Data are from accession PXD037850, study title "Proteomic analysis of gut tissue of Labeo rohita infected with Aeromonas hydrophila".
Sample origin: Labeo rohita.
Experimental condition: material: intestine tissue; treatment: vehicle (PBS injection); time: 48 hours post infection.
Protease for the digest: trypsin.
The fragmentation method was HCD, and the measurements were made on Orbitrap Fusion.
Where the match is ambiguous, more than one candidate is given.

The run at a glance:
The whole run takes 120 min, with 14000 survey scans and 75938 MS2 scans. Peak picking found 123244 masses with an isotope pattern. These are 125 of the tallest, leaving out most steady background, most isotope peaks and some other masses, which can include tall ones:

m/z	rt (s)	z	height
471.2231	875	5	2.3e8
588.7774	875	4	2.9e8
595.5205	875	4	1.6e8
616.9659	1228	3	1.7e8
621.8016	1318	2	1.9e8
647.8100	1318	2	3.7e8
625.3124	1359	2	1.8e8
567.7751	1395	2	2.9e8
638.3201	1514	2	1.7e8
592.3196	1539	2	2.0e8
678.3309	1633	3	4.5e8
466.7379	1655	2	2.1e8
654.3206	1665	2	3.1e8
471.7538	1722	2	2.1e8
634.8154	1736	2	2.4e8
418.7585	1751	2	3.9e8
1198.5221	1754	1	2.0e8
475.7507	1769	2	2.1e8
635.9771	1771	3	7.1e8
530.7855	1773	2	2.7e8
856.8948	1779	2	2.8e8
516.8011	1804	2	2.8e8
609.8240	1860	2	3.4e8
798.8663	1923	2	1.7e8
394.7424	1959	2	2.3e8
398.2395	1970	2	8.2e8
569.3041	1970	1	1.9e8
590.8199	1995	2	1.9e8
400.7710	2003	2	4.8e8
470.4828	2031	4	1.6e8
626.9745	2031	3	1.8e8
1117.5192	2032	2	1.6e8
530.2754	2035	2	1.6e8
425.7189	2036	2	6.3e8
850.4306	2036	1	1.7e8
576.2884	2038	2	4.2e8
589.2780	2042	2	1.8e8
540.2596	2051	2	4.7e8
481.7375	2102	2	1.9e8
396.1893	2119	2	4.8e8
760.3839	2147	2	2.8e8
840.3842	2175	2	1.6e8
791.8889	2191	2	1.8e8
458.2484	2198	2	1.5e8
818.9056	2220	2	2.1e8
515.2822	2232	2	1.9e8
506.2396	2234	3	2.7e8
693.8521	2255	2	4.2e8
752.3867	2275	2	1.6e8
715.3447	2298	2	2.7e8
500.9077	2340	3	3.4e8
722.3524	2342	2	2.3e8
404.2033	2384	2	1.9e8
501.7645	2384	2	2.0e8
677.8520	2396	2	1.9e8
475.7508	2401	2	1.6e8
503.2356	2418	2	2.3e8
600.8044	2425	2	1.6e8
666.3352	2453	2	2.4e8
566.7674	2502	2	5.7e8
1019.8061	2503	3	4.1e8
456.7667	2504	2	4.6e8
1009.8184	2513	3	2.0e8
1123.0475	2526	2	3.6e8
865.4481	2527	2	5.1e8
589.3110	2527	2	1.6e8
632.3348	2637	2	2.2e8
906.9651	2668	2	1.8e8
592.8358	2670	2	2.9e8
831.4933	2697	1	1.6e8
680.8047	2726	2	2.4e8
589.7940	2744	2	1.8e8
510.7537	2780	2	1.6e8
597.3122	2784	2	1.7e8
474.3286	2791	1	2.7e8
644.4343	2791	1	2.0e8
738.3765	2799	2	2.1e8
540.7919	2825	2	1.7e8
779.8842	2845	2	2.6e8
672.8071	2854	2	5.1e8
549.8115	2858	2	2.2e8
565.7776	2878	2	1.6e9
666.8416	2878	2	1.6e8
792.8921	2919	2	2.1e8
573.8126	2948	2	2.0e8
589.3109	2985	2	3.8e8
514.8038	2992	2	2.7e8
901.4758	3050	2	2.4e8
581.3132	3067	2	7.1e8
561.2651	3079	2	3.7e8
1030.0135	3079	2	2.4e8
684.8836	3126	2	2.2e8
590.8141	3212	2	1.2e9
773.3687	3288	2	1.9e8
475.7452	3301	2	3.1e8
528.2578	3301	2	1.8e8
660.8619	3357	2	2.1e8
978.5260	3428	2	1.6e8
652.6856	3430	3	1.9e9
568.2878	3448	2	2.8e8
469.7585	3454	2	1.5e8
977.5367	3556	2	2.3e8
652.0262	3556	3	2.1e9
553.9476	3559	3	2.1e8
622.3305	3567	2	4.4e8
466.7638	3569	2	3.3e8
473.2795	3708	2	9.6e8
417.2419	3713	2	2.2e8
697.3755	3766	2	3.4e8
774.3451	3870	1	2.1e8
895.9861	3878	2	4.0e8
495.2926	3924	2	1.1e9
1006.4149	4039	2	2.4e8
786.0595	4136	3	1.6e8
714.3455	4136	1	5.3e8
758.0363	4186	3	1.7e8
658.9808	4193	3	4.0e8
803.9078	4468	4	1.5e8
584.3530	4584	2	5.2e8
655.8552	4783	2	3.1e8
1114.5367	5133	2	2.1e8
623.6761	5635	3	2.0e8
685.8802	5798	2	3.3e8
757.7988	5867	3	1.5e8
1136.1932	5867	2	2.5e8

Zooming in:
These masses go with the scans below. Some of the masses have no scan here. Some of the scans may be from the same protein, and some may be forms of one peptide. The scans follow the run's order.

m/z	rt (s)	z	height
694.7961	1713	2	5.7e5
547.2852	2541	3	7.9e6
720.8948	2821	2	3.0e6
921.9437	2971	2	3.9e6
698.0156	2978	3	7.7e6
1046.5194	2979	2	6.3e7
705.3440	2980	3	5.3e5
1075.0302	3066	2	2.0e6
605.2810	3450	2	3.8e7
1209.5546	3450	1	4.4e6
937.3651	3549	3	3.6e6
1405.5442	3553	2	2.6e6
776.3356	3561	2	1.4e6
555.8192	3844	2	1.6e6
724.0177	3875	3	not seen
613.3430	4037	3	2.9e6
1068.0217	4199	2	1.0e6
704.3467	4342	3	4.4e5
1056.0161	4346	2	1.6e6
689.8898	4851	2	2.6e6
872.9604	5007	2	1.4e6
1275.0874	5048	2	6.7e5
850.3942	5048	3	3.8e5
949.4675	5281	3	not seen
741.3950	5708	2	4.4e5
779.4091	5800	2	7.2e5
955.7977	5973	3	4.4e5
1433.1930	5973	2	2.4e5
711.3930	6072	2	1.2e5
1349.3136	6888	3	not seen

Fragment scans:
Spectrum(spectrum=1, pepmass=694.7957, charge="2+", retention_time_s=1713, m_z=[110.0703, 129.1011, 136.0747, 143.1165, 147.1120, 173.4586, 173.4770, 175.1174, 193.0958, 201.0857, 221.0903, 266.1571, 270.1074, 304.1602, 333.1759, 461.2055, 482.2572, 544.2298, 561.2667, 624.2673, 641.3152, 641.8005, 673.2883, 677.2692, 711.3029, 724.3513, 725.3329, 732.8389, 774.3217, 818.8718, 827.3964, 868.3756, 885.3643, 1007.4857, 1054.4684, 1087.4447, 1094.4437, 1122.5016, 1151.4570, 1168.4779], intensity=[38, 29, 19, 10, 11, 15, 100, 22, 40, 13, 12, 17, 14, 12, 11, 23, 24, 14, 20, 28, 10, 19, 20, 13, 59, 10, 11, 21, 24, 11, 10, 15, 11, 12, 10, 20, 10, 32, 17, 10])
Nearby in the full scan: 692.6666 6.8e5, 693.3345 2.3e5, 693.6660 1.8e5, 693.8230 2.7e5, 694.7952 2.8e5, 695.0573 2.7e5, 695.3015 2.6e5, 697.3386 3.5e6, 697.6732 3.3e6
Fragment annotation: 175.1174 is y1, 304.1602 is y2, 677.2692 is y5, 774.3217 is y6, 1087.4447 is y9, 544.2298 is y9(2+), 201.0857 is b2
Best match: AETPTDPDEEER
Estimated confidence: 90%

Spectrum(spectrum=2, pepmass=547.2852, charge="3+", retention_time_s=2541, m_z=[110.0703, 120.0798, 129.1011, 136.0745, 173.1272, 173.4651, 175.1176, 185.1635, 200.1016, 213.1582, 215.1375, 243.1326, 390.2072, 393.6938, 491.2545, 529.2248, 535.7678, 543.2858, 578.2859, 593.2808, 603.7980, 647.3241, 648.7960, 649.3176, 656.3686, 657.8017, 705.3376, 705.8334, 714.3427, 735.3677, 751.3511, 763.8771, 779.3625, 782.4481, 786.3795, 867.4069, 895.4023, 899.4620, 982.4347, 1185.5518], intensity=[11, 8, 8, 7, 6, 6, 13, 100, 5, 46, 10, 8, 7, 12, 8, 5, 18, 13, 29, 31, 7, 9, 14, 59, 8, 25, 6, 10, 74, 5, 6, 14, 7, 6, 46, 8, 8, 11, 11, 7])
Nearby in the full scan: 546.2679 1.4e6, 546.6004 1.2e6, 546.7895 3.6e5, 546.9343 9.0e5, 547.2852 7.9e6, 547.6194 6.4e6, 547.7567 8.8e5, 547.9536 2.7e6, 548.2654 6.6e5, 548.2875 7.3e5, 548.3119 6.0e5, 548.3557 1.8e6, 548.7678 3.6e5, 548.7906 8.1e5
Fragment annotation: 175.1176 is y1, 390.2072 is y4, 1185.5518 is y10, 593.2808 is y10(2+), 657.8017 is y11(2+), 714.3427 is y12(2+), 213.1582 is b2, 648.7960 is y11-18(2+), 705.3376 is y12-18(2+), 705.8334 is y12-17(2+), 185.1635 is a2, 215.1375 is LE-28 internal, 243.1326 is LE internal, 136.0745 is Y immonium
Best match: VLLEYIESM(ox)RGASR
Estimated confidence: 70%
Other contenders: something unlisted (30%)

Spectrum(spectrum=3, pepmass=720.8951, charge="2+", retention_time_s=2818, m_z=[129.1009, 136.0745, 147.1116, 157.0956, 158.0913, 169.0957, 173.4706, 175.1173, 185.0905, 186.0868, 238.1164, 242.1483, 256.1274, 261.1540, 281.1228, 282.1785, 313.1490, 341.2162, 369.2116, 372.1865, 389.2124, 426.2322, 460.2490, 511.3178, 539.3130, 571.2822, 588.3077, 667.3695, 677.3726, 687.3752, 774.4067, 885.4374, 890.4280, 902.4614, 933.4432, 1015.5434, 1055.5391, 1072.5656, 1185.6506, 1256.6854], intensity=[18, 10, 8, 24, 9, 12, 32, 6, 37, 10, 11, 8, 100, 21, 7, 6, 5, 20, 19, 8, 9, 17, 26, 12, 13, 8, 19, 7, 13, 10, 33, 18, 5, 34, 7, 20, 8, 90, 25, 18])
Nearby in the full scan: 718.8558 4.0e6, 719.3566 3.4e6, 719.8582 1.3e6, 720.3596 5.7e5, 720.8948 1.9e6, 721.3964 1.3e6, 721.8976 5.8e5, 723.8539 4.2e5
Fragment annotation: 147.1116 is y1, 261.1540 is y2, 389.2124 is y3, 460.2490 is y4, 588.3077 is y5, 687.3752 is y6, 774.4067 is y7, 902.4614 is y8, 1015.5434 is y9, 1072.5656 is y10, 1185.6506 is y11, 1256.6854 is y12, 677.3726 is y13(2+), 185.0905 is b2, 256.1274 is b3, 369.2116 is b4, 426.2322 is b5, 539.3130 is b6, 667.3695 is b7, 129.1009 is y1-18, 372.1865 is y3-17, 571.2822 is y5-17, 885.4374 is y8-17, 1055.5391 is y10-17, 238.1164 is b3-18, 157.0956 is a2, 341.2162 is a4, 511.3178 is a6, 169.0957 is PA internal, 242.1483 is LQ internal, 282.1785 is PAL internal
Best match: SPALGLQSVQAQNK
Estimated confidence: 99%

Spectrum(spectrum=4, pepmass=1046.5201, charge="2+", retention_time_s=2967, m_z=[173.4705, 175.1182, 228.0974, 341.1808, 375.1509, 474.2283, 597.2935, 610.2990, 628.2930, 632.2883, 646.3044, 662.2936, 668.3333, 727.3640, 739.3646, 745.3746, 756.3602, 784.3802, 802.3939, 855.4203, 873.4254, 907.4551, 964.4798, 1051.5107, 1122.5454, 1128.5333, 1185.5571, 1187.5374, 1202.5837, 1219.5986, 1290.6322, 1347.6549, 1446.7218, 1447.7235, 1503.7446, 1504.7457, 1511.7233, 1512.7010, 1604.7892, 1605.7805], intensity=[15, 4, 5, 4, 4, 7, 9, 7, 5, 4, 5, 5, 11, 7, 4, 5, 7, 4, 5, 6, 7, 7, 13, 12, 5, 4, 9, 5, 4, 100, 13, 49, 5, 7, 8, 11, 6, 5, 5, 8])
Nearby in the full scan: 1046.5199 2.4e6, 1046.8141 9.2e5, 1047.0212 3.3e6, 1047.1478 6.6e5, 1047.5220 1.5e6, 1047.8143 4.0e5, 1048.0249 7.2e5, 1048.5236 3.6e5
Fragment annotation: 175.1182 is y1, 597.2935 is y5, 668.3333 is y6, 739.3646 is y7, 907.4551 is y9, 964.4798 is y10, 1051.5107 is y11, 1122.5454 is y12, 1219.5986 is y13, 610.2990 is y13(2+), 1290.6322 is y14, 1347.6549 is y15, 1446.7218 is y16, 1503.7446 is y17, 1604.7892 is y18, 646.3044 is b7, 745.3746 is b8, 802.3939 is b9, 873.4254 is b10, 1128.5333 is b13, 1185.5571 is b14, 1202.5837 is y13-17, 341.1808 is b4-18, 628.2930 is b7-18, 727.3640 is b8-18, 784.3802 is b9-18, 855.4203 is b10-18, 375.1509 is SSAE internal, 1447.7235 is y16 M+1, 1504.7457 is y17 M+1, 1605.7805 is y18 M+1
Best match: LSSAETGVGAPASGPAAAGTYTR
Estimated confidence: 99%

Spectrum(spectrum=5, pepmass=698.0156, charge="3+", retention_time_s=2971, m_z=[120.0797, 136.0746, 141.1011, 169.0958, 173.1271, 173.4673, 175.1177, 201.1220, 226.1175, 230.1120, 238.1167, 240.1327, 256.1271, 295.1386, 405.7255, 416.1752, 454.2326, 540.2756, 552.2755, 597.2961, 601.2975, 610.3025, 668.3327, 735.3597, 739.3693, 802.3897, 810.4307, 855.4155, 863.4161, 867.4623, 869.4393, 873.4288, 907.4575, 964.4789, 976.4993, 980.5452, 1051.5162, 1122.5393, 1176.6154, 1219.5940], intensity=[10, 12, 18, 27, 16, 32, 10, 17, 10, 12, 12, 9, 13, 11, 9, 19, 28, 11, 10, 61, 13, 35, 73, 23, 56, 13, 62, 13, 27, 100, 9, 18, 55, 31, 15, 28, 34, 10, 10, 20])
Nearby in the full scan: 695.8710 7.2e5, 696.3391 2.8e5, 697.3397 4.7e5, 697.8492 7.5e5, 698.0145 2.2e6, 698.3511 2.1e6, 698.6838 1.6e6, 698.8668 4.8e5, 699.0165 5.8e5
The same neutral mass as scan 4, at another charge and at about the same time. Recurring here: that scan's y6, y7, y9, y10, y11, y12, y13 and y13(2+).
Fragment annotation: 175.1177 is y1, 540.2756 is y4, 597.2961 is y5, 668.3327 is y6, 739.3693 is y7, 907.4575 is y9, 454.2326 is y9(2+), 964.4789 is y10, 1051.5162 is y11, 1122.5393 is y12, 1219.5940 is y13, 610.3025 is y13(2+), 201.1220 is b2, 802.3897 is b9, 873.4288 is b10, 601.2975 is y13-18(2+), 855.4155 is b10-18, 173.1271 is a2, 141.1011 is AP-28 internal, 169.0958 is AP internal, 226.1175 is GAP internal, 230.1120 is AGT internal, 238.1167 is PAS-18 internal, 240.1327 is APA internal, 256.1271 is PAS internal, 136.0746 is Y immonium
Best match: LSSAETGVGAPASGPAAAGTYTR
Estimated confidence: 99%

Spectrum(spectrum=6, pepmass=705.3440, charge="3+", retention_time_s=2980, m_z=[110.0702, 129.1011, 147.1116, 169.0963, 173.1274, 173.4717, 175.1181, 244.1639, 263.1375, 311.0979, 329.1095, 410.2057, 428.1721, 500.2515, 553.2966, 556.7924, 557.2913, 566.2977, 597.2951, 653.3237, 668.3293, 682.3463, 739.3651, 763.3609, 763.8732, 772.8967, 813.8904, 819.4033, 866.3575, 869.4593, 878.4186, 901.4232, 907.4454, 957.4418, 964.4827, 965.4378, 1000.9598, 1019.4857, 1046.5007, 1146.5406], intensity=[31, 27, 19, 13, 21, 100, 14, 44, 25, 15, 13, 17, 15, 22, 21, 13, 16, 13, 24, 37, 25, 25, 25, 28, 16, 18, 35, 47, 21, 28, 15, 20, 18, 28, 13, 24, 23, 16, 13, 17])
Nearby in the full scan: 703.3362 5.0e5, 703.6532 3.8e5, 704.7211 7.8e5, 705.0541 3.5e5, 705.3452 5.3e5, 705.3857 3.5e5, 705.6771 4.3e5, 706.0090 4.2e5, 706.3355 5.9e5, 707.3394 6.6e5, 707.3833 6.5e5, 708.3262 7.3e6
Fragment annotation: -
Best match: no peptide assigned

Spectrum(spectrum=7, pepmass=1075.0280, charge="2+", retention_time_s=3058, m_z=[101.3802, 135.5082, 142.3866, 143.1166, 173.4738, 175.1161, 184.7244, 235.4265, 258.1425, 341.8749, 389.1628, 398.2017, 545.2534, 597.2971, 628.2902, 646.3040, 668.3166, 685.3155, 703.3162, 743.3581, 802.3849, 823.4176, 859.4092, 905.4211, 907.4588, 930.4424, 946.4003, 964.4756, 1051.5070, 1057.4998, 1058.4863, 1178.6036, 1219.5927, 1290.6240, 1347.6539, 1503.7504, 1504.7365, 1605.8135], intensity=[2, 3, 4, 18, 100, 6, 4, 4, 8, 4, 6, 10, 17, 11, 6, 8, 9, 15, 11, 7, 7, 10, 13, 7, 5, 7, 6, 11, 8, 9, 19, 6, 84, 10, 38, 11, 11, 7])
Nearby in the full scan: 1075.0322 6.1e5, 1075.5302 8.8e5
Compared with scan 4, the neutral mass is about 57.02 Da heavier. Shared peaks include that scan's y5, y9, y10, y11, y13, y14, y15 and y17. Moved by the same mass: scan 4's b7 to 703.3162, b8 to 802.3849, b9 to 859.4092, b10 to 930.4424.
Fragment annotation: 175.1161 is y1, 597.2971 is y5, 907.4588 is y9, 964.4756 is y10, 1051.5070 is y11, 1219.5927 is y13, 1290.6240 is y14, 1347.6539 is y15, 1503.7504 is y17, 258.1425 is b2, 545.2534 is b5, 646.3040 is b6, 703.3162 is b7, 802.3849 is b8, 859.4092 is b9, 930.4424 is b10, 743.3581 is y17-18(2+), 398.2017 is b4-18, 628.2902 is b6-18, 685.3155 is b7-18, 143.1166 is a1, 389.1628 is SAET internal
Best match: (cam)-LSSAETGVGAPASGPAAAGTYTR
Estimated confidence: 70%
Other contenders: something unlisted (30%)

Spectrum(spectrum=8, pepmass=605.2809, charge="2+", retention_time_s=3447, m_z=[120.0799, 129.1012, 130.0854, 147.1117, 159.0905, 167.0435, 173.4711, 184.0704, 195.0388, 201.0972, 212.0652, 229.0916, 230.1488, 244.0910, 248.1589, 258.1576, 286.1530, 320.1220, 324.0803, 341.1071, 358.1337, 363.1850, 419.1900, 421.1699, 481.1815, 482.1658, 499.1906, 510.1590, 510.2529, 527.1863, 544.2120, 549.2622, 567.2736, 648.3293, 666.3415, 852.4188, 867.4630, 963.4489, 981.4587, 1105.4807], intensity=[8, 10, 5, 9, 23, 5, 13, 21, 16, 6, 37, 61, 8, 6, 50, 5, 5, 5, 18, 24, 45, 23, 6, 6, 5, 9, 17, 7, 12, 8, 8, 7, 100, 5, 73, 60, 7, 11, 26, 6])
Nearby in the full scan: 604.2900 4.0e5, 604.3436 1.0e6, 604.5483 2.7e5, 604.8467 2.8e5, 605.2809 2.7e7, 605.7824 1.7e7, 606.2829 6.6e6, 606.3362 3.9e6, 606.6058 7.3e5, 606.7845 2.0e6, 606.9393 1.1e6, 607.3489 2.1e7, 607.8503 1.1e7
Fragment annotation: 147.1117 is y1, 248.1589 is y2, 363.1850 is y3, 510.2529 is y4, 567.2736 is y5, 666.3415 is y6, 852.4188 is y7, 981.4587 is y8, 229.0916 is b2, 358.1337 is b3, 544.2120 is b4, 129.1012 is y1-18, 130.0854 is y1-17, 230.1488 is y2-18, 549.2622 is y5-18, 648.3293 is y6-18, 963.4489 is y8-18, 212.0652 is b2-17, 341.1071 is b3-17, 527.1863 is b4-17, 201.0972 is a2, 244.0910 is NE internal, 258.1576 is WV-28 internal, 286.1530 is WV internal, 320.1220 is GFD internal, 419.1900 is VGFD internal, 421.1699 is GFDT internal, 120.0799 is F immonium, 159.0905 is W immonium
Best match: NNEWVGFDTK
Estimated confidence: 99%

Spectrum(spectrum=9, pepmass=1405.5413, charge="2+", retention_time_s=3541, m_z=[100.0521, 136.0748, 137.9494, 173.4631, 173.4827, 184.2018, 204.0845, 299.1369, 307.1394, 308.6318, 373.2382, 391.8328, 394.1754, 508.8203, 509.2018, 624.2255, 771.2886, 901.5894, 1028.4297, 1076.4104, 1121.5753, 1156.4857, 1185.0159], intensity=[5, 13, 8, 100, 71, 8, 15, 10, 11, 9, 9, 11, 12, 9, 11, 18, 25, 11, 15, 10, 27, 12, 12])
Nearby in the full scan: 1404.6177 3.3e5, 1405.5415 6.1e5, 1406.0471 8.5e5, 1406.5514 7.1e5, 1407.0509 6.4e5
Fragment annotation: 307.1394 is y2, 394.1754 is y3, 509.2018 is y4, 624.2255 is y5, 771.2886 is y6, 1028.4297 is y9, 1156.4857 is y11, 299.1369 is a2, 136.0748 is Y immonium
Best match: YYNC(cam)AGGNTYENSC(cam)GAGTVFDDSC(cam)K
Estimated confidence: 90%

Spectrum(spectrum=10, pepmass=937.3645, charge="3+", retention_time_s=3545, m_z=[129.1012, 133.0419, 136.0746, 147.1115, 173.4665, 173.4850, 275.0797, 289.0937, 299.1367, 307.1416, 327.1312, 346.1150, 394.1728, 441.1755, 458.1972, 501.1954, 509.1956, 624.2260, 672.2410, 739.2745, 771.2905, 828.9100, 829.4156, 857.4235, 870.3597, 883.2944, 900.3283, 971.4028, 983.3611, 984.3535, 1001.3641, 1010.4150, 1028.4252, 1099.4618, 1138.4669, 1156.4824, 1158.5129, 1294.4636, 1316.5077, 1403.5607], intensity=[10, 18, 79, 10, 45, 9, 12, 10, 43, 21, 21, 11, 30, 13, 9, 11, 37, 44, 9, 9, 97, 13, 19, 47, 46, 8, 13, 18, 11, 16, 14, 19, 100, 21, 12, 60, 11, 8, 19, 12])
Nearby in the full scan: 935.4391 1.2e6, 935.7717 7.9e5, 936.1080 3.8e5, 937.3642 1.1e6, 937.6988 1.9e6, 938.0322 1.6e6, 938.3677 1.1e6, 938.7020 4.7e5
Same neutral mass as scan 9, in a different charge state and at about the same time. Recurring here: that scan's y2, y3, y4, y5, y6, y9 and y11.
Fragment annotation: 147.1115 is y1, 307.1416 is y2, 394.1728 is y3, 509.1956 is y4, 624.2260 is y5, 771.2905 is y6, 870.3597 is y7, 971.4028 is y8, 1028.4252 is y9, 1099.4618 is y10, 1156.4824 is y11, 1316.5077 is y12, 1403.5607 is y13, 327.1312 is b2, 441.1755 is b3, 672.2410 is b5, 900.3283 is b8, 1001.3641 is b9, 129.1012 is y1-18, 1010.4150 is y9-18, 1138.4669 is y11-18, 883.2944 is b8-17, 983.3611 is b9-18, 984.3535 is b9-17, 299.1367 is a2, 275.0797 is NC(cam) internal, 289.0937 is C(cam)AG internal, 346.1150 is NC(cam)A internal, 133.0419 is C(cam) immonium, 136.0746 is Y immonium
Best match: YYNC(cam)AGGNTYENSC(cam)GAGTVFDDSC(cam)K
Estimated confidence: 99%

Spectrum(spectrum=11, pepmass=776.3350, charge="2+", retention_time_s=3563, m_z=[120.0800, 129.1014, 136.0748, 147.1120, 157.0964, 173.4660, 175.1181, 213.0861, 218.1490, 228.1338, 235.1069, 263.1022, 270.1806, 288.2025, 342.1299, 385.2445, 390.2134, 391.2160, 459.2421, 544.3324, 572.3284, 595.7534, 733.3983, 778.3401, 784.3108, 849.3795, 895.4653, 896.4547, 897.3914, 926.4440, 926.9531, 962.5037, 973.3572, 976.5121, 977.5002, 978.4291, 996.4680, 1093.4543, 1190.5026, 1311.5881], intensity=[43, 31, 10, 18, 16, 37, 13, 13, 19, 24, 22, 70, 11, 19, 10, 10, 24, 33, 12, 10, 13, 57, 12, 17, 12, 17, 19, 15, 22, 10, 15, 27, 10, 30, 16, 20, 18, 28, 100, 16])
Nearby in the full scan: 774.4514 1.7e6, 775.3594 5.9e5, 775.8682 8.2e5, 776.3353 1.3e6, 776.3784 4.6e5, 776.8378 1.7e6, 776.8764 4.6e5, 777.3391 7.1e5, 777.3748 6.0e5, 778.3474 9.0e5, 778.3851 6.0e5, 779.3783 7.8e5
Fragment annotation: 147.1120 is y1, 218.1490 is y2, 778.3401 is y7, 849.3795 is y8, 978.4291 is y9, 1093.4543 is y10, 1190.5026 is y11, 595.7534 is y11(2+), 263.1022 is b2, 129.1014 is y1-18, 235.1069 is a2, 213.0861 is PD internal, 342.1299 is PDE internal, 120.0800 is F immonium
Best match: FDVPDEANAEMDAK
Estimated confidence: 99%

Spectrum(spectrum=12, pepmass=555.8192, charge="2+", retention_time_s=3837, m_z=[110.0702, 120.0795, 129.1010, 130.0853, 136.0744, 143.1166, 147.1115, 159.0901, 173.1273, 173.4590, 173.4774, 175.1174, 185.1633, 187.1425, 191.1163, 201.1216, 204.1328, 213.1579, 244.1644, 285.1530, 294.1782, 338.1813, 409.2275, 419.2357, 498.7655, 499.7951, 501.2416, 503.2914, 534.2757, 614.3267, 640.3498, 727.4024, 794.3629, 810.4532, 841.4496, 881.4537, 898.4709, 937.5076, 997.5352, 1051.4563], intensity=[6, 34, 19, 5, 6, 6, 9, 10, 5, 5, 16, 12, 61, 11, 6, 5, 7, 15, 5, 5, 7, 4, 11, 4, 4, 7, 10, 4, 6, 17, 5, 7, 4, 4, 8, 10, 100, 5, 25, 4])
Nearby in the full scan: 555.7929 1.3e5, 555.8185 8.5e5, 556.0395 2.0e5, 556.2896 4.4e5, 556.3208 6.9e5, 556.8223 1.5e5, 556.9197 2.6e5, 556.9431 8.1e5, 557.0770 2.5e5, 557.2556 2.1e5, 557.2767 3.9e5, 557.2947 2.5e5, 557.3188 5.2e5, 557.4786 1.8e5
Fragment annotation: 175.1174 is y1, 338.1813 is y2, 501.2416 is y3, 614.3267 is y4, 727.4024 is y5, 841.4496 is y6, 898.4709 is y7, 997.5352 is y8, 213.1579 is b2, 185.1633 is a2, 285.1530 is GNL internal, 136.0744 is Y immonium
Best match: IVGNLLYYR
Estimated confidence: 99%

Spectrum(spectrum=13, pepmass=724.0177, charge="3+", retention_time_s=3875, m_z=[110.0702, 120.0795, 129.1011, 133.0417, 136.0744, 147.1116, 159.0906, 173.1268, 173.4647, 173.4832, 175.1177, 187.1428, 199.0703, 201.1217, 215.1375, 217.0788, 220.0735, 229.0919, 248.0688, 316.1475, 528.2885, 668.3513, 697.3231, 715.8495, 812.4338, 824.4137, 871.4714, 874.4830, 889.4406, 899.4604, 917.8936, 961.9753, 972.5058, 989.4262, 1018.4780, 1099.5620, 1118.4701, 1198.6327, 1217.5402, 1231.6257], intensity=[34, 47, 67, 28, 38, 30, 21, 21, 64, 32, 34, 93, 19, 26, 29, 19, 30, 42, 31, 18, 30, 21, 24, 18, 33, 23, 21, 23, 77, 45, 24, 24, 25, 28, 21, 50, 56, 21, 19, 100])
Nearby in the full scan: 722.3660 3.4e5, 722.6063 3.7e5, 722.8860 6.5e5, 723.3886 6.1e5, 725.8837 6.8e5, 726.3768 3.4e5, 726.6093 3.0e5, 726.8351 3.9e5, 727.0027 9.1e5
Fragment annotation: 175.1177 is y1, 528.2885 is y4, 812.4338 is y7, 899.4604 is y8, 1099.5620 is y10, 1198.6327 is y11, 668.3513 is y12(2+), 961.9753 is y17(2+), 248.0688 is b2, 133.0417 is a1, 220.0735 is a2, 110.0702 is H immonium, 120.0795 is F immonium
Best match: C(cam)SFEDPVHVTVSGLNPQQR
Estimated confidence: 90%
Probably co-isolated: NNVEEYVYEMR/2 at m/z 723.32, with 229.0919 is b2, 697.3231 is y5, 989.4262 is y7, 1118.4701 is y8, 1217.5402 is y9

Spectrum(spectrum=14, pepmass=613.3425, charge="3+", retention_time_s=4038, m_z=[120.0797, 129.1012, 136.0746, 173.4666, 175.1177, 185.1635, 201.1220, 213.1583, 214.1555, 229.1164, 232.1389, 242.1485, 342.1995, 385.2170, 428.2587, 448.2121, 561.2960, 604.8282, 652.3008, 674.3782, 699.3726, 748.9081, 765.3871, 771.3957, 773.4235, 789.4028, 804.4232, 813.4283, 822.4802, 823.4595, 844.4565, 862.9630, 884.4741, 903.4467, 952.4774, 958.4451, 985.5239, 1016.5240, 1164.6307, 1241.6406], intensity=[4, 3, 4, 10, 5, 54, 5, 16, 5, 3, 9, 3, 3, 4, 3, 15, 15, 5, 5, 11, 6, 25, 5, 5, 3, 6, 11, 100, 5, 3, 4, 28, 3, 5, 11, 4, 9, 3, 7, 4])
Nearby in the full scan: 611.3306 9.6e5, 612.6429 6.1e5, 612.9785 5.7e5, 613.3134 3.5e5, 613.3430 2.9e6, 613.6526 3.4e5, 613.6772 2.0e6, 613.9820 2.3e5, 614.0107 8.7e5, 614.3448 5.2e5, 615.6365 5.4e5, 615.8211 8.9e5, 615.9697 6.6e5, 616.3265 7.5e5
Fragment annotation: 674.3782 is y5, 813.4283 is y13(2+), 862.9630 is y14(2+), 213.1583 is b2, 1164.6307 is b10, 129.1012 is y1-18, 804.4232 is y13-18(2+), 185.1635 is a2, 201.1220 is TV internal, 136.0746 is Y immonium
Best match: IVNTLYTVLM(ox)NLD(cam)KK
Estimated confidence: 20%
Other contenders: IVNTLYTVLM(ox)NLDK(cam)K (20%); something unlisted (60%)

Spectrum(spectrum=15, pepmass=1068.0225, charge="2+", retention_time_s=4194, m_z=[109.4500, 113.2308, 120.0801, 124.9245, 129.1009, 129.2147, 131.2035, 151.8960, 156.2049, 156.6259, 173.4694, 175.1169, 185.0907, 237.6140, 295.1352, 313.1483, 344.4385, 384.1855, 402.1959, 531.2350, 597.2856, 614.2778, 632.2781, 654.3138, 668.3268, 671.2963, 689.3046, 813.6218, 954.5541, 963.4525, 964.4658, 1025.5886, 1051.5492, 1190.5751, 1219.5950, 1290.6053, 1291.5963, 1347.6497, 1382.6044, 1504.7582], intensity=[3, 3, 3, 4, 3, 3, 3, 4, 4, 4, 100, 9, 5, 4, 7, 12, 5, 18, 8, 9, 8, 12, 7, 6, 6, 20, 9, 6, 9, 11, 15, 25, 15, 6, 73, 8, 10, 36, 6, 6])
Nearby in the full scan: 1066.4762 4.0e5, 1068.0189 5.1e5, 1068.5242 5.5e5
Fragment annotation: 175.1169 is y1, 597.2856 is y5, 668.3268 is y6, 964.4658 is y10, 1219.5950 is y13, 1347.6497 is y15, 402.1959 is b4, 531.2350 is b5, 632.2781 is b6, 689.3046 is b7, 313.1483 is b3-18, 384.1855 is b4-18, 614.2778 is b6-18, 671.2963 is b7-18, 129.1009 is a1
Best match: (carb)-LSSAETGVGAPASGPAAAGTYTR
Estimated confidence: 40%
Other contenders: something unlisted (60%)

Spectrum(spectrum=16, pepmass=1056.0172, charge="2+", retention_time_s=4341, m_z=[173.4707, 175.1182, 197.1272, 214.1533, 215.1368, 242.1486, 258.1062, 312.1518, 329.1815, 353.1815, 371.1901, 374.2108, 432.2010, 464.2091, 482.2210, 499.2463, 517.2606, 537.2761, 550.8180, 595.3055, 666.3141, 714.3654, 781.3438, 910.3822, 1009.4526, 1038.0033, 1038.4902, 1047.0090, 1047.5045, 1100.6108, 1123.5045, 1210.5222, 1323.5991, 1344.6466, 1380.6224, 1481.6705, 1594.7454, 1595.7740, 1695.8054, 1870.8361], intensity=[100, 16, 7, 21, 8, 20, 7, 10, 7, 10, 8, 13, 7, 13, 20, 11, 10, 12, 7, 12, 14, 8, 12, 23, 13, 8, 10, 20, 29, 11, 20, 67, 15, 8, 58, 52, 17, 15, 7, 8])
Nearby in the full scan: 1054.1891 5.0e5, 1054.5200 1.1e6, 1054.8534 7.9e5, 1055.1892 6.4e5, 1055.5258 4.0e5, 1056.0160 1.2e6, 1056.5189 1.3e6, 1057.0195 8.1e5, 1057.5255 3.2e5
Fragment annotation: 175.1182 is y1, 374.2108 is y3, 537.2761 is y4, 666.3141 is y5, 781.3438 is y6, 910.3822 is y7, 1009.4526 is y8, 1123.5045 is y9, 1210.5222 is y10, 1323.5991 is y11, 1380.6224 is y12, 1481.6705 is y13, 1594.7454 is y14, 1695.8054 is y15, 242.1486 is b2, 329.1815 is b3, 517.2606 is b5, 312.1518 is b3-17, 499.2463 is b5-18, 714.3654 is b7-17, 214.1533 is a2, 1047.0090 is precursor-18(2+), 1047.5045 is precursor-17(2+), 197.1272 is TL-18 internal, 215.1368 is TL internal
Best match: QLSSTLTGLSNVEDEYAQR
Estimated confidence: 99%

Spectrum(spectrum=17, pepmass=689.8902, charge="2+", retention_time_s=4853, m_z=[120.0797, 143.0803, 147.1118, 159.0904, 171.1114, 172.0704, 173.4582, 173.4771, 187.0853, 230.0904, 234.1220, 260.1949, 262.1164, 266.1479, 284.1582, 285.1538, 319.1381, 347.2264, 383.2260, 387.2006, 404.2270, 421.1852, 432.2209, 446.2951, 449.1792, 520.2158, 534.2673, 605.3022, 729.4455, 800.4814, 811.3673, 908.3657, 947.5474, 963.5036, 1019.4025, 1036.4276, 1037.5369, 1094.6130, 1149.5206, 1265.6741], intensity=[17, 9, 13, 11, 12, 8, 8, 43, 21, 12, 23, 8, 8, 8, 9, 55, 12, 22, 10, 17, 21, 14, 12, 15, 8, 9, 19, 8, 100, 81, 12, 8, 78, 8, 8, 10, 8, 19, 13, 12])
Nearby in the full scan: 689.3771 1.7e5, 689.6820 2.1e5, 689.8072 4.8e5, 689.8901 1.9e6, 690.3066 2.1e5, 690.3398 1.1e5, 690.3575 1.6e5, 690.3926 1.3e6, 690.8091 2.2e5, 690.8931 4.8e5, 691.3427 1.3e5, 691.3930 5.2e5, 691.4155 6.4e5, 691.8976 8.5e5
Fragment annotation: 147.1118 is y1, 260.1949 is y2, 347.2264 is y3, 446.2951 is y4, 729.4455 is y7, 800.4814 is y8, 947.5474 is y9, 1094.6130 is y10, 1265.6741 is y12, 171.1114 is b2, 285.1538 is b3, 432.2209 is b4, 404.2270 is a4, 172.0704 is GN internal, 234.1220 is NF-28 internal, 262.1164 is NF internal, 266.1479 is PSV-18 internal, 284.1582 is PSV internal, 319.1381 is GNF internal, 383.2260 is PSVV internal, 120.0797 is F immonium
Best match: LGNFFAPSVVSLK
Estimated confidence: 99%

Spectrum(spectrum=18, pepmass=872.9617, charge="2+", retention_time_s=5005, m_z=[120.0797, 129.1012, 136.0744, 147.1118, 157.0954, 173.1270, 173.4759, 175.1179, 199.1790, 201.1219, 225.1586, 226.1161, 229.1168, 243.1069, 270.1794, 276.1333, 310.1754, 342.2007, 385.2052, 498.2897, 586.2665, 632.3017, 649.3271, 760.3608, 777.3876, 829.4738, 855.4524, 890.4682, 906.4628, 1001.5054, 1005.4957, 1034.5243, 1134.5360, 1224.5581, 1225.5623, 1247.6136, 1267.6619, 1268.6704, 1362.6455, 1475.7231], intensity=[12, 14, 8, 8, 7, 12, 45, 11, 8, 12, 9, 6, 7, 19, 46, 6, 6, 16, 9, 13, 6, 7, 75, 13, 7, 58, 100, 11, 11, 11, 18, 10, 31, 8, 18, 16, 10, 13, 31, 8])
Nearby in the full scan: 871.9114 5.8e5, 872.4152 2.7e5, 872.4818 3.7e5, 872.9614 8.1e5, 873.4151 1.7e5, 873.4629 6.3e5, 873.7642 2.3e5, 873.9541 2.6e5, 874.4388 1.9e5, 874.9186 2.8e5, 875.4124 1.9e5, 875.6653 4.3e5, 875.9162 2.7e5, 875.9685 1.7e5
Fragment annotation: 147.1118 is y1, 310.1754 is y2, 649.3271 is y5, 777.3876 is y6, 890.4682 is y7, 1005.4957 is y8, 1134.5360 is y9, 1247.6136 is y10, 1362.6455 is y11, 1475.7231 is y12, 157.0954 is b2, 270.1794 is b3, 498.2897 is b5, 632.3017 is y5-17, 760.3608 is y6-17, 129.1012 is a2, 201.1219 is ID-28 internal, 226.1161 is QP internal, 229.1168 is ID internal, 243.1069 is NQ internal, 342.2007 is LID internal, 136.0744 is Y immonium
Best match: GVLIDIEDLQPNQYK
Estimated confidence: 99%

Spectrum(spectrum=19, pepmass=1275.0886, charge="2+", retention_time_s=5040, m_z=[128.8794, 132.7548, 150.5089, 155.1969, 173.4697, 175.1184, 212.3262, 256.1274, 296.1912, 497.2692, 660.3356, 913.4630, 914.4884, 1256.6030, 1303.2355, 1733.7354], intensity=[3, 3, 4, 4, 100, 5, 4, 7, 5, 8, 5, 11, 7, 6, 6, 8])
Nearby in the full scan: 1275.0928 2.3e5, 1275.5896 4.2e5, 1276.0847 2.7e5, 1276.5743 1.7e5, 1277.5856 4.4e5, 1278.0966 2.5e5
Fragment annotation: 175.1184 is y1, 1733.7354 is y14, 256.1274 is b3, 497.2692 is b6, 660.3356 is b7
Best match: SPAAGLYGVTSEC(cam)AQTYQDDLFR
Estimated confidence: 90%

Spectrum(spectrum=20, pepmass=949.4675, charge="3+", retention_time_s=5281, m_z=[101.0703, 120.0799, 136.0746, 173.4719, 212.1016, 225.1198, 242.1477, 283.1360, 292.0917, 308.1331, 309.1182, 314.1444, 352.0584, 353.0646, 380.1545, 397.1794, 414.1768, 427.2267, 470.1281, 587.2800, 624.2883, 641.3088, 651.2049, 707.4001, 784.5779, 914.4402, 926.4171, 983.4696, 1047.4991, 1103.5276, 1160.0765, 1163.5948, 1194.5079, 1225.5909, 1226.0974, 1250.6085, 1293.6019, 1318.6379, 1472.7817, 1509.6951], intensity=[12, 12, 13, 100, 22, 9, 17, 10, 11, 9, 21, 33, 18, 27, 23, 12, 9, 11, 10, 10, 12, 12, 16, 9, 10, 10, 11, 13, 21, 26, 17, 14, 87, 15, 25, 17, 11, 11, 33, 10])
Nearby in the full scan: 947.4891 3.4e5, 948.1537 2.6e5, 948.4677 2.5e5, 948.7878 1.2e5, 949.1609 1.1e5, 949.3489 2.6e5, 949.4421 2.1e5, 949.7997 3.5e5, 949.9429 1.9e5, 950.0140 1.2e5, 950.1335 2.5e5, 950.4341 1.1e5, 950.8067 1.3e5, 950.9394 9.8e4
Fragment annotation: 707.4001 is y6, 1250.6085 is y10, 926.4171 is y16(2+), 1103.5276 is y19(2+), 1160.0765 is y20(2+), 1225.5909 is y21(2+), 212.1016 is b2, 397.1794 is b4, 641.3088 is b6, 308.1331 is b3-18, 309.1182 is b3-17, 380.1545 is b4-17, 283.1360 is PNA internal, 414.1768 is PNAM internal, 101.0703 is Q immonium, 120.0799 is F immonium, 136.0746 is Y immonium, 1226.0974 is y21(2+) M+1
Best match: NPNAMLLQLDESAAQHYQDTLFQAK
Estimated confidence: 90%

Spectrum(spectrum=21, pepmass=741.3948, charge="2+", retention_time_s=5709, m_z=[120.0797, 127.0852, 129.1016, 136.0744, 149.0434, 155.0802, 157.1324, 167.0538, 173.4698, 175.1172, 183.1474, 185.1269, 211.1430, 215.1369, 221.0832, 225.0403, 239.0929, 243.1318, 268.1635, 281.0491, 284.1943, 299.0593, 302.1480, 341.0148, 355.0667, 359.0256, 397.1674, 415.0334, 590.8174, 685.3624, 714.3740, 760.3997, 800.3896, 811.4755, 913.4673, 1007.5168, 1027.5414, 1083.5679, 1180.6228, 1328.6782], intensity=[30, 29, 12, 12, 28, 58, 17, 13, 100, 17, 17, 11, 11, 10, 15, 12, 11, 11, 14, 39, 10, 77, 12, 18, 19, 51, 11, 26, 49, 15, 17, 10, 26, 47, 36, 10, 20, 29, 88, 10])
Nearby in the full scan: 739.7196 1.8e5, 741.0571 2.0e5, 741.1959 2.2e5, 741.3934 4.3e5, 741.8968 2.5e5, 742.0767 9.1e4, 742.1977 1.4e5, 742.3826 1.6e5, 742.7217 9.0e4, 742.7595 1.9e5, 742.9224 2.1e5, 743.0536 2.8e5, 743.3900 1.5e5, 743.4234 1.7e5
Fragment annotation: 175.1172 is y1, 685.3624 is y5, 800.3896 is y6, 913.4673 is y7, 1083.5679 is y9, 1180.6228 is y10, 590.8174 is y10(2+), 155.0802 is b2, 302.1480 is b3, 127.0852 is a2, 268.1635 is PGI internal, 284.1943 is GIL internal, 120.0797 is F immonium, 136.0744 is Y immonium
Best match: GPFPGILDTYVFR
Estimated confidence: 99%

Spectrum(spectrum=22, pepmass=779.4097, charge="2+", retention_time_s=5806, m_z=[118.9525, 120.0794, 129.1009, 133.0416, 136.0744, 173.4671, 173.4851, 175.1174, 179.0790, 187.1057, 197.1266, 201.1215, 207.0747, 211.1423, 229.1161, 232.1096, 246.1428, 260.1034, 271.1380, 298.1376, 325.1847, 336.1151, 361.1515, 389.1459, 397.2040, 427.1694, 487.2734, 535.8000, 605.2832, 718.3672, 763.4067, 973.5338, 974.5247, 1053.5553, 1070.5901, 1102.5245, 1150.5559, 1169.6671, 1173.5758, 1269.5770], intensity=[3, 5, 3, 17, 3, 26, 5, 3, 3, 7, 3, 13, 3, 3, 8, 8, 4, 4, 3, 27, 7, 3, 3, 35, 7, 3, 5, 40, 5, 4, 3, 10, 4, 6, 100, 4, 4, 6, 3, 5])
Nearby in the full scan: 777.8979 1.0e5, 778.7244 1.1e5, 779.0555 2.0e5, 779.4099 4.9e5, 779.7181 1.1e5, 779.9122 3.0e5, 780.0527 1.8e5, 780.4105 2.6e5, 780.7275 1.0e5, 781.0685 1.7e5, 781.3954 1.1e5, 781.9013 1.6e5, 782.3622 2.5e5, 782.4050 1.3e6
Fragment annotation: 175.1174 is y1, 763.4067 is y6, 973.5338 is y8, 487.2734 is y8(2+), 1070.5901 is y9, 535.8000 is y9(2+), 1169.6671 is y10, 229.1161 is b2, 389.1459 is b3, 1053.5553 is y9-17, 201.1215 is a2, 361.1515 is a3, 197.1266 is VP internal, 211.1423 is PL internal, 232.1096 is C(cam)V-28 internal, 260.1034 is C(cam)V internal, 120.0794 is F immonium, 133.0416 is C(cam) immonium
Best match: DIC(cam)VPPLLFDVNR
Estimated confidence: 99%

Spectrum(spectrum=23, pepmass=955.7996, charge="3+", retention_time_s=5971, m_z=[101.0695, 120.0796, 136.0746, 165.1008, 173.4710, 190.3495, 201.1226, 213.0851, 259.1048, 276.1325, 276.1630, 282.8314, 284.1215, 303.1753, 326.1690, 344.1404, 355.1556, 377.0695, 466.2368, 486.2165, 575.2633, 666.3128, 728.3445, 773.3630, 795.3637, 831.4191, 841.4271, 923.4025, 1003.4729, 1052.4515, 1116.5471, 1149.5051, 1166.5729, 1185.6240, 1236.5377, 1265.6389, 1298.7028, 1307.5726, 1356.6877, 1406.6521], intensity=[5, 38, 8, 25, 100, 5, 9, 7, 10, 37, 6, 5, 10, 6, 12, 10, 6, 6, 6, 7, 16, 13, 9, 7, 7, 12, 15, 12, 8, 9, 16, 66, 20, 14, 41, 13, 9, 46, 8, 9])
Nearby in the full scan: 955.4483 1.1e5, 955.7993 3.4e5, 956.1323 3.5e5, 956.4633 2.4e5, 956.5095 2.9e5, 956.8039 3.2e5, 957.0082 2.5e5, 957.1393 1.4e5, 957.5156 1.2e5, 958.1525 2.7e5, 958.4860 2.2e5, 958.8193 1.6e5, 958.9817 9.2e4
Fragment annotation: 303.1753 is y2, 466.2368 is y3, 666.3128 is y5, 795.3637 is y6, 923.4025 is y7, 1052.4515 is y8, 1149.5051 is y9, 575.2633 is y9(2+), 1236.5377 is y10, 1307.5726 is y11, 1406.6521 is y12, 276.1325 is b2, 1003.4729 is b9, 1116.5471 is b10, 259.1048 is b2-17, 201.1226 is TV internal, 284.1215 is PGE internal, 355.1556 is PEQ internal, 101.0695 is Q immonium, 120.0796 is F immonium, 136.0746 is Y immonium
Best match: FQPGETLTEILETVASPEQEAEYQR
Estimated confidence: 99%

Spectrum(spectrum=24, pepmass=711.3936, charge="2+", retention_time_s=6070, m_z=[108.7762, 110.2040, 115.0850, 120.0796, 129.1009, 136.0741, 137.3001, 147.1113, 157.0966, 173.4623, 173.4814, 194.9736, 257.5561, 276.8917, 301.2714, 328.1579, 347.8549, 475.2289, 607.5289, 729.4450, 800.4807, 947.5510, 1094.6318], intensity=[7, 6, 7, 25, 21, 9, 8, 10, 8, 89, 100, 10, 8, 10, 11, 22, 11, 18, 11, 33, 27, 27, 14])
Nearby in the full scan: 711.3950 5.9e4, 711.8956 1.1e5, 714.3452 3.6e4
Against scan 17, this peptide measures about 43.01 Da heavier. Shared peaks include scan 17's y1, y7, y8, y9 and y10. Shifted by that mass: scan 17's b3 to 328.1579, b4 to 475.2289.
Fragment annotation: 147.1113 is y1, 729.4450 is y7, 800.4807 is y8, 947.5510 is y9, 1094.6318 is y10, 157.0966 is b1, 328.1579 is b3, 475.2289 is b4, 129.1009 is a1, 120.0796 is F immonium
Best match: (carb)-LGNFFAPSVVSLK
Estimated confidence: 90%

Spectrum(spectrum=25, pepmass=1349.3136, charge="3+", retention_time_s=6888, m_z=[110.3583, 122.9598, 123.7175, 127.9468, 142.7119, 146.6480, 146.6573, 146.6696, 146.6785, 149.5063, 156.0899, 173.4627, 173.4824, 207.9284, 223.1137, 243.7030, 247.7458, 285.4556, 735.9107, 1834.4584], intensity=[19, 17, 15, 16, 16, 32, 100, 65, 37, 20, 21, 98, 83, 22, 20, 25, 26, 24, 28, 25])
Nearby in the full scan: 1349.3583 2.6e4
Fragment annotation: -
Best match: no confident match

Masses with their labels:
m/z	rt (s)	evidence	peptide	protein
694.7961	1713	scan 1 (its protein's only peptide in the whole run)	AETPTDPDEEER	KN motif and ankyrin repeat domain-containing protein 4 (A0ABQ8MLD2) (rests on one peptide)
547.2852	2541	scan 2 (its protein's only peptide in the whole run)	VLLEYIESM(ox)RGASR (uncertain)	WKF domain-containing protein (A0A498LPY1), if the peptide is right (rests on one peptide)
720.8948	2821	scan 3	SPALGLQSVQAQNK	Ras GTPase-activating IQGAP1 (A0A498MM11)
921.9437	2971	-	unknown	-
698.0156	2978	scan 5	LSSAETGVGAPASGPAAAGTYTR	chitinase (A0ABQ8L980)
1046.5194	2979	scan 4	LSSAETGVGAPASGPAAAGTYTR	chitinase (A0ABQ8L980)
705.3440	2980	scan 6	unknown	-
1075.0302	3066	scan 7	(cam)-LSSAETGVGAPASGPAAAGTYTR (uncertain)	chitinase (A0ABQ8L980), if the peptide is right
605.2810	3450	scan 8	NNEWVGFDTK	chitinase (A0ABQ8L980)
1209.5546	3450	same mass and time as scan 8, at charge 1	NNEWVGFDTK	chitinase (A0ABQ8L980)
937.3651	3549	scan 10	YYNC(cam)AGGNTYENSC(cam)GAGTVFDDSC(cam)K	chitinase (A0ABQ8L980)
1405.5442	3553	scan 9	YYNC(cam)AGGNTYENSC(cam)GAGTVFDDSC(cam)K	chitinase (A0ABQ8L980)
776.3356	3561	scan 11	FDVPDEANAEMDAK	Ras GTPase-activating IQGAP1 (A0A498MM11)
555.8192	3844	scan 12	IVGNLLYYR	Ras GTPase-activating IQGAP1 (A0A498MM11)
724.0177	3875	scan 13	C(cam)SFEDPVHVTVSGLNPQQR	Acyl-coenzyme A thioesterase 1-like protein (A0A498MC88)
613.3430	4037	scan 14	IVNTLYTVLM(ox)NLD(cam)KK (only a guess)	Transmembrane 9 superfamily member (A0ABQ8LGP4), if the peptide is right
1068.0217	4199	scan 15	(carb)-LSSAETGVGAPASGPAAAGTYTR (only a guess)	chitinase (A0ABQ8L980), if the peptide is right
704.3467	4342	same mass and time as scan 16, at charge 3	QLSSTLTGLSNVEDEYAQR	Ras GTPase-activating IQGAP1 (A0A498MM11)
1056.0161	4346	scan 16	QLSSTLTGLSNVEDEYAQR	Ras GTPase-activating IQGAP1 (A0A498MM11)
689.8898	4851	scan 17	LGNFFAPSVVSLK	Ras GTPase-activating IQGAP1 (A0A498MM11)
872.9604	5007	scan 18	GVLIDIEDLQPNQYK	Ras GTPase-activating IQGAP1 (A0A498MM11)
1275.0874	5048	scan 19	SPAAGLYGVTSEC(cam)AQTYQDDLFR	Ras GTPase-activating IQGAP1 (A0A498MM11)
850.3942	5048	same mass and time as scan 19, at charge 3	SPAAGLYGVTSEC(cam)AQTYQDDLFR	Ras GTPase-activating IQGAP1 (A0A498MM11)
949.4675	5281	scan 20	NPNAMLLQLDESAAQHYQDTLFQAK	Ras GTPase-activating IQGAP1 (A0A498MM11)
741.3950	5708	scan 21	GPFPGILDTYVFR	Acyl-coenzyme A thioesterase 1-like protein (A0A498MC88)
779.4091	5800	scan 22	DIC(cam)VPPLLFDVNR	Acyl-coenzyme A thioesterase 1-like protein (A0A498MC88)
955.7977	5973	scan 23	FQPGETLTEILETVASPEQEAEYQR	Ras GTPase-activating IQGAP1 (A0A498MM11)
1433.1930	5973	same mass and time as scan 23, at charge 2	FQPGETLTEILETVASPEQEAEYQR	Ras GTPase-activating IQGAP1 (A0A498MM11)
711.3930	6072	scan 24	(carb)-LGNFFAPSVVSLK	Ras GTPase-activating IQGAP1 (A0A498MM11)
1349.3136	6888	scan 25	unknown	-

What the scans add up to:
- Scans 3, 11, 12, 16, 17, 18, 19, 20, 23 and 24: 9 peptides of Ras GTPase-activating IQGAP1 (ROHU_024704, A0A498MM11). These scans cover residues 79-91, 202-226, 252-265, 400-418, 570-592, 1085-1093, 1268-1281, 1297-1321 and 1470-1484 of its 1555 residues.
- Scans 4, 5, 8, 9 and 10: 3 peptides of chitinase (H4Q32_025106, A0ABQ8L980). These scans cover residues 273-295, 328-337 and 440-464 of its 473 residues. Scans 7 and 15 may belong here too.
- Scans 13, 21 and 22: 3 peptides of Acyl-coenzyme A thioesterase 1-like protein (ROHU_027213, A0A498MC88). These scans cover residues 18-36, 155-167 and 269-281 of its 744 residues.